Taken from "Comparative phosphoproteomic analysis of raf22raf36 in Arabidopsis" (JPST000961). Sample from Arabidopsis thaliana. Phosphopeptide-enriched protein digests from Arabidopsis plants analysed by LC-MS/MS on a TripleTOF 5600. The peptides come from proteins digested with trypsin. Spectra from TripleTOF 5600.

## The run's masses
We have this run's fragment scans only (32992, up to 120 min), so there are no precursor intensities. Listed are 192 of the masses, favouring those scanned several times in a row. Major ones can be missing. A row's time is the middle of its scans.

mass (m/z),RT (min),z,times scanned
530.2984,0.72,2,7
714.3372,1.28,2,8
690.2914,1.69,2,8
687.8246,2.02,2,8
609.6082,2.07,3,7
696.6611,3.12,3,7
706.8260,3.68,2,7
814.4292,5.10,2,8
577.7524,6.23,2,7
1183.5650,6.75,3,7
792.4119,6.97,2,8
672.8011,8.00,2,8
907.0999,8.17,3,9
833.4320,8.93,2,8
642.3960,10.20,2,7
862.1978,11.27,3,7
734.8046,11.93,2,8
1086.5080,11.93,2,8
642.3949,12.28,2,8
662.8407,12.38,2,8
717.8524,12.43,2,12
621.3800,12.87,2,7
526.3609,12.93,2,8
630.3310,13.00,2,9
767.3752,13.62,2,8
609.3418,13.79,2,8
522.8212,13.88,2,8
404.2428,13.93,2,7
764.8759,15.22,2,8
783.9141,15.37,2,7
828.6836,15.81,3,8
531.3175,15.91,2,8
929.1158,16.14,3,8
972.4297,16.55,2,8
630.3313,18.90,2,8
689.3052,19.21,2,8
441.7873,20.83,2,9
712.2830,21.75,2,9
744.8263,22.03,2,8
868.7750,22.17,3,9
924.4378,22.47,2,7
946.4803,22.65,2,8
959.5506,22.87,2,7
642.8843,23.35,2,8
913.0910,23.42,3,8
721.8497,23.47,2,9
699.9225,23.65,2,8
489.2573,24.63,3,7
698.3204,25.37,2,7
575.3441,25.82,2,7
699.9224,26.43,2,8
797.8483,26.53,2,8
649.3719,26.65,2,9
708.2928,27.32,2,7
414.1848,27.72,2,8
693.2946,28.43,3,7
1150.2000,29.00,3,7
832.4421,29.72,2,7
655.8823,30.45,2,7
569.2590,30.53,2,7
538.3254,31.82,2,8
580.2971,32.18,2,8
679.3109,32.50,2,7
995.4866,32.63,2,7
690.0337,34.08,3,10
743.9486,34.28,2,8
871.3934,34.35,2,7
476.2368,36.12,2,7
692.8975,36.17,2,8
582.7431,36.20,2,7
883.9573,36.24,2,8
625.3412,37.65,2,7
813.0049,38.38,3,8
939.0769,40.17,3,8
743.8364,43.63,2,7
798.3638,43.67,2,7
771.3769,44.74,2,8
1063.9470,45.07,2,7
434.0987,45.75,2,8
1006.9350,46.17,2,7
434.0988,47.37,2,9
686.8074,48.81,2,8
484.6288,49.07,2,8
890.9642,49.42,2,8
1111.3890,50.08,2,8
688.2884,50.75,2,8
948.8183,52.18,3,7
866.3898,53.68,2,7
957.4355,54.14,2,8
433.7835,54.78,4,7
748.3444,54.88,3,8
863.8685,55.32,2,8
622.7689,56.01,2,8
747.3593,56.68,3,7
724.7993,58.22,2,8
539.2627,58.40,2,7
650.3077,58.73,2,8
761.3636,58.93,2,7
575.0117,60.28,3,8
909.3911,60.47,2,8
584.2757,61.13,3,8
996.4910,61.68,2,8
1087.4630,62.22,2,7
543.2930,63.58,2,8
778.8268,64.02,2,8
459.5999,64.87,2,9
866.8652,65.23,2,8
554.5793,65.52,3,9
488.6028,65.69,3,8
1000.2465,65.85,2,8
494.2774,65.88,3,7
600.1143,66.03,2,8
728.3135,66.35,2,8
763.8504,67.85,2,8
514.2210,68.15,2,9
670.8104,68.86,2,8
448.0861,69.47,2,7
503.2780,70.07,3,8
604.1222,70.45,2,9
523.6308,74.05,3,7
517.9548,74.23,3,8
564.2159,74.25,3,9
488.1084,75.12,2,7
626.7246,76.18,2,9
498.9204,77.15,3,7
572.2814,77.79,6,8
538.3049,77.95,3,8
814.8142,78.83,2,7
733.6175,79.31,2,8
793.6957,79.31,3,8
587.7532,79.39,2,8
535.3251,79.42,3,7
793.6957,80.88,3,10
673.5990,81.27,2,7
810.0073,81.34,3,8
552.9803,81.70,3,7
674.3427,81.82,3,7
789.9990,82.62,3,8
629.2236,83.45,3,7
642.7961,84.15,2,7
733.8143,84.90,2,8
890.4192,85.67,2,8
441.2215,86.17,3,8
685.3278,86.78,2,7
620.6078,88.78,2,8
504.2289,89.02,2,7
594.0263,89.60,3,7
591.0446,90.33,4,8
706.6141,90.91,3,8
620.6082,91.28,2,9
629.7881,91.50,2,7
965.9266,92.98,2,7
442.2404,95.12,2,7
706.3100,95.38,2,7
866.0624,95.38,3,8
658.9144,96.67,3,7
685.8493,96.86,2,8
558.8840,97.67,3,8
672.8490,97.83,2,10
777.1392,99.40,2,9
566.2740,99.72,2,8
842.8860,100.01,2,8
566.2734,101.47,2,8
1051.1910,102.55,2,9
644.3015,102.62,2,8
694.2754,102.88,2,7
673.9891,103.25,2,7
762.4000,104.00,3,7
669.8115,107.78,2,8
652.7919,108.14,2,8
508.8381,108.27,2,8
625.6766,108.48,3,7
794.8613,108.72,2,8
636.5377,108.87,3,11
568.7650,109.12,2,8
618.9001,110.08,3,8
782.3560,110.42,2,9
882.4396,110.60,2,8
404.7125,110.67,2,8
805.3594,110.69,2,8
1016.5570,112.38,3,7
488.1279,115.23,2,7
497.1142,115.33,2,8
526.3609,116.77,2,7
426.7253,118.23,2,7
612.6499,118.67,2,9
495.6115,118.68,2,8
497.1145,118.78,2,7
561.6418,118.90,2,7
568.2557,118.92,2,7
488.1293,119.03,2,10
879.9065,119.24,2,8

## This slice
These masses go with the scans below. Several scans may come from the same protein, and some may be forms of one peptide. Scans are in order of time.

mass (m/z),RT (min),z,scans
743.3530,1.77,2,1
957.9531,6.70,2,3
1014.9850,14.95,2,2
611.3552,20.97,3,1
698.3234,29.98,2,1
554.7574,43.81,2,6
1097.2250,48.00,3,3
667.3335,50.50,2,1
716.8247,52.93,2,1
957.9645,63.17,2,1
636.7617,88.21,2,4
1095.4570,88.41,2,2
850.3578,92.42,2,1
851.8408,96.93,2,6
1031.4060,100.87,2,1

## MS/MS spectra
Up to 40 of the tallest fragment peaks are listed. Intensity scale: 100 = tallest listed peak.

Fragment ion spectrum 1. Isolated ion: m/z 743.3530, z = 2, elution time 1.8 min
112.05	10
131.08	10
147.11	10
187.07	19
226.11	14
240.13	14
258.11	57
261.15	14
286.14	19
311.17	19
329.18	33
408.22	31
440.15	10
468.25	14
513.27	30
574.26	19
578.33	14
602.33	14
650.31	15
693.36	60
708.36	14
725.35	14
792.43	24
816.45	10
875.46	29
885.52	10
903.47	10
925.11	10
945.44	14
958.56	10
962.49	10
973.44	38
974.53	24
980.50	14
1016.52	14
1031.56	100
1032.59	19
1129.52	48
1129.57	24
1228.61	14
Assigned peaks:
147.11	y1 +K
261.15	y2 +N
408.22	y3 +F
578.33	y5 +GL
693.36	y6 +D
792.43	y7 +V
973.44	y8 +T[Phospho]
1129.52	y10 +GV
1228.61	y11 +V
650.31	y12 2+ +A
187.07	b2 +AD
258.11	b3 +A
513.27	b6 +VGV
875.46	y8-H3PO4
974.53	y9-H3PO4
1031.56	y10-H3PO4
980.50	b11-H3PO4
ID: ADAVGVT[Phospho]VDGLFNK, confident, 99%

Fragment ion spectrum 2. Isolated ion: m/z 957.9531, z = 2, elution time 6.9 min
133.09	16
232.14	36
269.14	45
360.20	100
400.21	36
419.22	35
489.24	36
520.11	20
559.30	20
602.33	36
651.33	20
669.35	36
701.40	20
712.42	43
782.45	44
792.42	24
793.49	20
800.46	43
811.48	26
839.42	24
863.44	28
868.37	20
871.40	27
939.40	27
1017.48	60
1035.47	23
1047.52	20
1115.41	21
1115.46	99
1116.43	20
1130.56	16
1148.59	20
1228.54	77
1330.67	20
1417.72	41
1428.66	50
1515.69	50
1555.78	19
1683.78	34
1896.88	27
Assigned peaks:
232.14	y2 +GR
360.20	y4 +GA
602.33	y6 +LE
701.40	y7 +V
1115.46	y10 +SC[Carbamidomethyl]S[Phospho]
1228.54	y11 +L
1428.66	y13 +SL
1515.69	y14 +S
800.46	b8
1047.52	b10 +SC[Carbamidomethyl]
1683.78	b16
1017.48	y10-H3PO4
1130.56	y11-H3PO4
1417.72	y14-H3PO4
782.45	b8-H2O
ID: SLAQSSLLSC[Carbamidomethyl]S[Phospho]VLEGAGR, fairly confident, 85% or SLAQSSLLS[Phospho]C[Carbamidomethyl]SVLEGAGR, doubtful, 10%
The doubt is over which residue is modified.

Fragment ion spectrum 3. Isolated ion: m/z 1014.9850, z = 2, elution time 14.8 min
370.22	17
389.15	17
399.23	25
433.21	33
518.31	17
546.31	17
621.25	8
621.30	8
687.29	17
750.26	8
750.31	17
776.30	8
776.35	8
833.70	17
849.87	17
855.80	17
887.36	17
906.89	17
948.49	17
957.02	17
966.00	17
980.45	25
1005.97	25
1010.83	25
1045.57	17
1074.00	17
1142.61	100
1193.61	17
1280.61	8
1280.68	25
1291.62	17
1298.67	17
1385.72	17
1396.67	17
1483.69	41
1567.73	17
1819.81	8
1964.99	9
Assigned peaks:
1045.57	y10
1142.61	y11 +P
1396.67	y13 +SS[Phospho]
1483.69	y14 +S
433.21	b4
546.31	b5 +L
887.36	b8 +SSS[Phospho]
1567.73	b15
1291.62	y12-H2O
1298.67	y13-H3PO4
1385.72	y14-H3PO4
518.31	a5
966.00	precursor-H3PO4 2+
1005.97	precursor-H2O 2+
ID: FDGLLSSS[Phospho]PPNSSVVSSLR, leaning, 80% or FDGLLSS[Phospho]SPPNSSVVSSLR, doubtful, 10%
The doubt is over which residue is modified.

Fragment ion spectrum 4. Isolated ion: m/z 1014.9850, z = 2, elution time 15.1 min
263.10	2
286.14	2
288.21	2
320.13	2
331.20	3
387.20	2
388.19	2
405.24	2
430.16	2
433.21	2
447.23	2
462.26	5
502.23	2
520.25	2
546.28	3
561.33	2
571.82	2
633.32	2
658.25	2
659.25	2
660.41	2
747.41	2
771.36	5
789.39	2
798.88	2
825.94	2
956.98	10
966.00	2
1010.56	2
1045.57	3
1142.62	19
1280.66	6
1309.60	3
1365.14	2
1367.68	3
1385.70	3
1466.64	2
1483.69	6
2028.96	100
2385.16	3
Assigned peaks:
288.21	y2 +LR
462.26	y4 +SS
561.33	y5 +V
660.41	y6 +V
1045.57	y10
1142.62	y11 +P
571.82	y11 2+
1309.60	y12 +S[Phospho]
1483.69	y14 +SS
798.88	y15 2+ +L
263.10	b2 +FD
320.13	b3 +G
433.21	b4 +L
546.28	b5 +L
633.32	b6 +S
1385.70	y14-H3PO4
1466.64	y14-NH3
789.39	b8-H3PO4
966.00	precursor-H3PO4 2+
2028.96	precursor
ID: FDGLLSSS[Phospho]PPNSSVVSSLR, tentative, 60% or FDGLLSS[Phospho]SPPNSSVVSSLR, doubtful, 35% or FDGLLS[Phospho]SSPPNSSVVSSLR, doubtful, 5%
The doubt is over which residue is modified.

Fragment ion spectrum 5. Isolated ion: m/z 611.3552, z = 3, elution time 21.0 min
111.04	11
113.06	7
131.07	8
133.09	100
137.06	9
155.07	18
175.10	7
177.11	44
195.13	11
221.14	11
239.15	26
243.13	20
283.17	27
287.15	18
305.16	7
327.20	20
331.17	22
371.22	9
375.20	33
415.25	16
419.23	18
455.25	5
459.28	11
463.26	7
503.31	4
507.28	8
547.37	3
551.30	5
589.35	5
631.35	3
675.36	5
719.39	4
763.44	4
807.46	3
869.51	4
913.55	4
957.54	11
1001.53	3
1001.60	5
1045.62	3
Assigned peaks: no assignments
ID: unknown

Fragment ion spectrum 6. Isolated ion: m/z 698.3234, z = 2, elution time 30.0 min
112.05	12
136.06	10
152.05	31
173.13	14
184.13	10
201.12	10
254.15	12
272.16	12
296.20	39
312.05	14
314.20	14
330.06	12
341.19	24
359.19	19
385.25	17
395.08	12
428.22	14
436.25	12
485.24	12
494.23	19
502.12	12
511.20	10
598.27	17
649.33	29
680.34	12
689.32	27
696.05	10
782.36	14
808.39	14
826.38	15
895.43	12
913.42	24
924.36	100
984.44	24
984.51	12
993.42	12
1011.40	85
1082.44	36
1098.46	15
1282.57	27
Assigned peaks:
359.19	y3 +PDK
924.36	y8
1011.40	y9 +S
1082.44	y10 +A
598.27	y11 2+ +L
1282.57	y12 +S
201.12	b2 +IS
314.20	b3 +L
385.25	b4 +A
341.19	y3-H2O
428.22	y4-H3PO4
826.38	y8-H3PO4
913.42	y9-H3PO4
296.20	b3-H2O
173.13	a2
649.33	precursor-H3PO4 2+
689.32	precursor-H2O 2+
254.15	internal SLA-H2O
272.16	internal SLA
ID: ISLASPAETS[Phospho]PDK, fairly confident, 95%

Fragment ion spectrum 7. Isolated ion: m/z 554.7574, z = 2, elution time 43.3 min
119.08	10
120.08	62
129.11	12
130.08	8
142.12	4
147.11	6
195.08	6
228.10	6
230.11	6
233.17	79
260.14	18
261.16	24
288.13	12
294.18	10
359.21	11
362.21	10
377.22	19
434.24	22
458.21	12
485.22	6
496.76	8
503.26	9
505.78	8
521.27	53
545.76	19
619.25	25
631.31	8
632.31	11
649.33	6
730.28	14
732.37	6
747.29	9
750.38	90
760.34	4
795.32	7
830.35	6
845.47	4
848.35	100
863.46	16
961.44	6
Assigned peaks:
294.18	y2 +FK
619.25	y5 +SGT[Phospho]
848.35	y7 +TQ
961.44	y8 +L
261.16	b2 +FL
362.21	b3 +T
377.22	y3-H3PO4
434.24	y4-H3PO4
521.27	y5-H3PO4
649.33	y6-H3PO4
730.28	y6-NH3
750.38	y7-H3PO4
830.35	y7-H2O
233.17	a2
545.76	precursor-H2O 2+
230.11	internal TQ
120.08	imm. F
ID: FLTQSGT[Phospho]FK, fairly confident, 95%

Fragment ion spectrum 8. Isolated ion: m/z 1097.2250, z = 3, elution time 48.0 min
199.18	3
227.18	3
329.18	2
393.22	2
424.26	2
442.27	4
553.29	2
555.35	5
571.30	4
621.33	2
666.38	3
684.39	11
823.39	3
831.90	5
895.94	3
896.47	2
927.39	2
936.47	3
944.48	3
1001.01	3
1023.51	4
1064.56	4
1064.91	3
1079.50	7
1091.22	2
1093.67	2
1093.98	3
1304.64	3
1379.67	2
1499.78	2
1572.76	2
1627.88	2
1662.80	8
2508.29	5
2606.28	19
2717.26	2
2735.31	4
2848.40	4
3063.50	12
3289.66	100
Assigned peaks:
393.22	y3 +M[Oxidation]VK
621.33	y5 +LD
823.39	y7 +SD
936.47	y8 +L
1023.51	y9 +S
1379.67	y12 +DQL
1662.80	y15 +PAD
831.90	y15 2+
895.94	y16 2+ +K
1001.01	y18 2+ +PI
2606.28	y23
2735.31	y24 +E
2848.40	y25 +L
3063.50	y27 +SQ
227.18	b2 +II
442.27	b4 +SQ
555.35	b5 +L
684.39	b6 +E
1499.78	b13
1627.88	b14 +K
2508.29	y23-H3PO4
2717.26	y24-H2O
424.26	b4-H2O
666.38	b6-H2O
199.18	a2
1064.56	precursor-H3PO4 3+
1091.22	precursor-H2O 3+
3289.66	precursor
ID: IISQLEPEVLS[Phospho]PIKPADDQLSLSDLDM[Oxidation]VK, fairly confident, 90%

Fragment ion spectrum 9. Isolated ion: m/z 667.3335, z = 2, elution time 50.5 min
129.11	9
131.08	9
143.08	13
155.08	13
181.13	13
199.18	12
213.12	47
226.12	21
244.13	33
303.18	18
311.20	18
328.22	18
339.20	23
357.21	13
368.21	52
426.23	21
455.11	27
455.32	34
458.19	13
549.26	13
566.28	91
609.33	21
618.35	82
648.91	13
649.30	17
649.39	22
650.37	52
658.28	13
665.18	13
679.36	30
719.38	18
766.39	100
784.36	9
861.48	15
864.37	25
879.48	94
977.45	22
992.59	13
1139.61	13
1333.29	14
Assigned peaks:
303.18	y2 +QR
864.37	y7
977.45	y8 +L
143.08	b2 +AA
244.13	b3 +T
357.21	b4 +L
566.28	y5-H3PO4
679.36	y6-H3PO4
766.39	y7-H3PO4
879.48	y8-H3PO4
226.12	b3-H2O
339.20	b4-H2O
618.35	precursor-H3PO4 2+
ID: AATLLSLGS[Phospho]HQR, confident, 99%

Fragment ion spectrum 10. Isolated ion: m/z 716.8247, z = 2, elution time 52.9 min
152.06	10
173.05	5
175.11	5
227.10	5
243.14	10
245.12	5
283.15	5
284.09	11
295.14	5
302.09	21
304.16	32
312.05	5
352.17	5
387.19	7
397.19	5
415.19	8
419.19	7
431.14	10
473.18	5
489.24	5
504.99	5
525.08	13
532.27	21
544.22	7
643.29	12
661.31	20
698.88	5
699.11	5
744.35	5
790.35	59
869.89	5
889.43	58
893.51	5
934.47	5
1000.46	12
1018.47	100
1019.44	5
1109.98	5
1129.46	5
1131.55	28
Assigned peaks:
304.16	y2 +ER
419.19	y3 +D
532.27	y4 +I
661.31	y5 +E
790.35	y6 +E
889.43	y7 +V
1018.47	y8 +E
1131.55	y9 +I
302.09	b3 +DGE
415.19	b4 +I
544.22	b5 +E
643.29	b6 +V
1000.46	y8-H2O
284.09	b3-H2O
387.19	a4
ID: DGEIEVEEIDER, confident, 99%

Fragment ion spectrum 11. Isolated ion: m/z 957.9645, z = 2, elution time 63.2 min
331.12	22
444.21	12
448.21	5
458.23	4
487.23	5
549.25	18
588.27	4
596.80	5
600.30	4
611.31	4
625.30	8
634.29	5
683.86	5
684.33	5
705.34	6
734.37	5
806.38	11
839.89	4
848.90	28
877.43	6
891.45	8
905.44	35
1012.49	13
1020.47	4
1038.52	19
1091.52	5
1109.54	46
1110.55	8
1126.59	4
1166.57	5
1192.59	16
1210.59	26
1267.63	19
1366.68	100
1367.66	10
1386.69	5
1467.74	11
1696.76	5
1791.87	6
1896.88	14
Assigned peaks:
448.21	y4
549.25	y5 +T
705.34	y7 +GV
806.38	y8 +T
877.43	y9 +A
1038.52	b9
1109.54	b10 +A
1210.59	b11 +T
1267.63	b12 +G
1366.68	b13 +V
683.86	b13 2+
1467.74	b14 +T
734.37	b14 2+
1696.76	b16 +ND
848.90	b16 2+
905.44	b17 2+ +I
1091.52	b10-H2O
1192.59	b11-H2O
596.80	b11-H2O 2+
625.30	b12-H2O 2+
839.89	b16-H2O 2+
1791.87	b17-H2O
331.12	internal TND
ID: AIC[Carbamidomethyl]IVHNETATGVTNDIS, fairly confident, 90%

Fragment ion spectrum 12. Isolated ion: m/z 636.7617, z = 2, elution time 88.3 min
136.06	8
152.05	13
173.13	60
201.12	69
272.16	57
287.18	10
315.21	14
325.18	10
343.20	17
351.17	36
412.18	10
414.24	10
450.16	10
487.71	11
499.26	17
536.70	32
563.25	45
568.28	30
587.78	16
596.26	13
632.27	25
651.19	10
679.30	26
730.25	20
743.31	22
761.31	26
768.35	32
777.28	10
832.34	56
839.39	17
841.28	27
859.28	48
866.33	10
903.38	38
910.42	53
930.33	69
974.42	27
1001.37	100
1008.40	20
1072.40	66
Assigned peaks:
651.19	y4
859.28	y6 +AH
930.33	y7 +A
1001.37	y8 +A
272.16	b3 +ALS
343.20	b4 +A
414.24	b5 +A
761.31	y6-H3PO4
841.28	y6-H2O
832.34	y7-H3PO4
903.38	y8-H3PO4
325.18	b4-H2O
315.21	a4
ID: ALSAAAHQS[Phospho]T[Phospho]R, fairly confident, 90%

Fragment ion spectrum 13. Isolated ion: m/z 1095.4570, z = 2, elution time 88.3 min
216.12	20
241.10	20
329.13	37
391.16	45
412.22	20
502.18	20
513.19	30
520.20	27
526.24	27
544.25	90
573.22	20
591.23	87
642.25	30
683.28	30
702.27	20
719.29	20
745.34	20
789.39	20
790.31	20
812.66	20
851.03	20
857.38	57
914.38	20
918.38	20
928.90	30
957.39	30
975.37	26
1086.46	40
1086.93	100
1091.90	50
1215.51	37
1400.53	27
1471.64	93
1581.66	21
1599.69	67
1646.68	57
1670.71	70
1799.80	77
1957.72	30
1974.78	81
Assigned peaks:
391.16	y5
520.20	y6 +E
591.23	y7 +A
719.29	y8 +Q
918.38	y11 +GAA
1646.68	y19
1974.78	y22 +PC[Carbamidomethyl]A
544.25	b5
857.38	b8 +PSE
1215.51	b12
1471.64	b16
1599.69	b17 +Q
1670.71	b18 +A
928.90	b20 2+ +EG
957.39	b21 2+ +G
502.18	y6-H2O
573.22	y7-H2O
702.27	y8-NH3
1957.72	y22-NH3
526.24	b5-H2O
1581.66	b17-H2O
1086.46	precursor-H2O 2+
1086.93	precursor-NH3 2+
329.13	internal PC[Carbamidomethyl]A
ID: KSPC[Carbamidomethyl]APSEGGEDGGAAQAEGGSGN, fairly confident, 90%

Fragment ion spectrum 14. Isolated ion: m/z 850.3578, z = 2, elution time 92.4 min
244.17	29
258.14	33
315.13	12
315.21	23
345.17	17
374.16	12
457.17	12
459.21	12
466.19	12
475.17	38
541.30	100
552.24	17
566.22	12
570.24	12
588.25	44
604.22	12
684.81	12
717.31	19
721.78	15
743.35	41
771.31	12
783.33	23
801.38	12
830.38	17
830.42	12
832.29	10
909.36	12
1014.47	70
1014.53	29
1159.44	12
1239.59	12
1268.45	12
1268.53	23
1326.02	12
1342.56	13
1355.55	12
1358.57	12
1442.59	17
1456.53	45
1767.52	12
Assigned peaks:
244.17	y2 +PK
315.21	y3 +A
541.30	y5 +PE
743.35	y7 +SD
830.38	y8 +S
459.21	y9 2+ +S
1014.47	y10 +P
1268.53	y12 +S[Phospho]S
1355.55	y13 +S
1442.59	y14 +S
721.78	y14 2+
771.31	y15 2+ +V
258.14	b3 +SAV
345.17	b4 +S
1456.53	b15
588.25	b7-H3PO4
1358.57	b15-H3PO4
801.38	precursor-H3PO4 2+
ID: SAVSSS[Phospho]SPSSSDPEAPK, tentative, 40% or SAVSSSS[Phospho]PSSSDPEAPK, doubtful, 35% or SAVSS[Phospho]SSPSSSDPEAPK, doubtful, 25%
The doubt is over which residue is modified.

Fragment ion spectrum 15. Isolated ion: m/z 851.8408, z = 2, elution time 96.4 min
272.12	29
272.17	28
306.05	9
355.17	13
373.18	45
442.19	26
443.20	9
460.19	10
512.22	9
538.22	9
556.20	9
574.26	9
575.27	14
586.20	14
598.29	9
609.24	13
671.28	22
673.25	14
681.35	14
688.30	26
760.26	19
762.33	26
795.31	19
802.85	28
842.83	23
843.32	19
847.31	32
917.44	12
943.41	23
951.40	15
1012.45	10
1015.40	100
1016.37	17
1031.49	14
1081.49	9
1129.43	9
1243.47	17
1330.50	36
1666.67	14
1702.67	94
Assigned peaks:
272.17	y2 +PR
586.20	y4 +M[Oxidation]S[Phospho]
760.26	y6 +SS
847.31	y7 +S
1015.40	y9 +PA
1129.43	y10 +N
1243.47	y11 +N
1330.50	y12 +S
795.31	y15 2+ +SAT
272.12	b3 +[Acetyl]-ASA
373.18	b4 +T
460.19	b5 +S
688.30	b7 +NN
943.41	b10 +PAS
575.27	y5-H3PO4
609.24	y5-CH4SO
355.17	b4-H2O
442.19	b5-H2O
671.28	b7-NH3
1012.45	b11-H2O
802.85	precursor-H3PO4 2+
842.83	precursor-H2O 2+
843.32	precursor-NH3 2+
1702.67	precursor
ID: [Acetyl]-ASATSNNPASSSM[Oxidation]S[Phospho]PR, fairly confident, 90% or [Acetyl]-ASATSNNPASSS[Phospho]M[Oxidation]SPR, doubtful, 5%
The doubt is over which residue is modified.

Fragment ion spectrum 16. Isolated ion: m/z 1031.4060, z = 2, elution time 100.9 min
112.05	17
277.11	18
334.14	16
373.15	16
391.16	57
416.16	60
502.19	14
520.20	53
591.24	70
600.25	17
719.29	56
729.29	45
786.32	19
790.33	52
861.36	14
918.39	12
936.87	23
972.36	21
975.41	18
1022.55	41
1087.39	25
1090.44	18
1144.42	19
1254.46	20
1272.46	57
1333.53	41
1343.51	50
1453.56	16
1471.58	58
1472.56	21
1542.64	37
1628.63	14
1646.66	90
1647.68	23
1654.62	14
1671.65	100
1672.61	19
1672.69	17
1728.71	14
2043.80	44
Against scan 13, this peptide measures about 128.10 Da lighter. Recurring here: that scan's y5, y6, y7, y8, y11 and y19. Shifted by that mass: that scan's b5 to 416.16 (b4 here), b8 to 729.29 (b7 here), b12 to 1087.39 (b11 here), b16 to 1343.51 (b15 here), b17 to 1471.58 (b16 here).
Assigned peaks:
277.11	y3 +SGN
334.14	y4 +G
391.16	y5 +G
520.20	y6 +E
591.24	y7 +A
719.29	y8 +Q
790.33	y9 +A
861.36	y10 +A
918.39	y11 +G
975.41	y12 +G
1090.44	y13 +D
1333.53	y16 +GGE
1646.66	y19 +PSE
416.16	b4
600.25	b6 +PS
729.29	b7 +E
786.32	b8 +G
972.36	b10 +GE
1087.39	b11 +D
1144.42	b12 +G
1272.46	b14 +GA
1343.51	b15 +A
1471.58	b16 +Q
1542.64	b17 +A
1671.65	b18 +E
1728.71	b19 +G
373.15	y5-H2O
502.19	y6-H2O
1628.63	y19-H2O
1254.46	b14-H2O
1453.56	b16-H2O
1654.62	b18-NH3
ID: SPC[Carbamidomethyl]APSEGGEDGGAAQAEGGSGN, confident, 99%

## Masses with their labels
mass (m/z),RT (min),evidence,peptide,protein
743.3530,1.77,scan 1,ADAVGVT[Phospho]VDGLFNK,PTAC16
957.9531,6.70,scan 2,SLAQSSLLSC[Carbamidomethyl]S[Phospho]VLEGAGR (site uncertain),S40-7
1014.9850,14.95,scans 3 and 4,FDGLLSSS[Phospho]PPNSSVVSSLR (site uncertain),UKL1
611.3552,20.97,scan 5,not assigned,-
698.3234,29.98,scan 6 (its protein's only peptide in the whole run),ISLASPAETS[Phospho]PDK,ARP9 (rests on one peptide)
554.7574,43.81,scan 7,FLTQSGT[Phospho]FK,MKK2 (or a close relative)
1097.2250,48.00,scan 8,IISQLEPEVLS[Phospho]PIKPADDQLSLSDLDM[Oxidation]VK,MKK2
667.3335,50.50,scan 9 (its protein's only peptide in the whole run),AATLLSLGS[Phospho]HQR,EDR1 (rests on one peptide)
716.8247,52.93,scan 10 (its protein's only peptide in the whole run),DGEIEVEEIDER,At5g58770 (rests on one peptide)
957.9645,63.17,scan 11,AIC[Carbamidomethyl]IVHNETATGVTNDIS,AGT1
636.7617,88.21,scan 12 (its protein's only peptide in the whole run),ALSAAAHQS[Phospho]T[Phospho]R,At3g19440 (rests on one peptide)
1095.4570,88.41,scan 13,KSPC[Carbamidomethyl]APSEGGEDGGAAQAEGGSGN,MHJ24.11
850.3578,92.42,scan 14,SAVSSS[Phospho]SPSSSDPEAPK (site uncertain),UKL1
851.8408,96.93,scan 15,[Acetyl]-ASATSNNPASSSM[Oxidation]S[Phospho]PR (site uncertain),LARP1C
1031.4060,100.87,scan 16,SPC[Carbamidomethyl]APSEGGEDGGAAQAEGGSGN,MHJ24.11

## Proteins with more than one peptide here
- Scans 3, 4 and 14: 2 peptides of Uridine/cytidine kinase UKL1, chloroplastic (UKL1, Q9FKS0). These scans cover residues 25-60 of its 486 residues.
- Scans 7 and 8: 2 peptides of Mitogen-activated protein kinase kinase 2 (MKK2, Q9S7U9). These scans cover residues 25-33 and 46-74 of its 363 residues. 1 of the peptides could also come from a close relative.
- Scans 13 and 16: 2 peptides of AT5G64130 protein (MHJ24.11, A8MS32). These scans cover residues 117-140 of its 140 residues.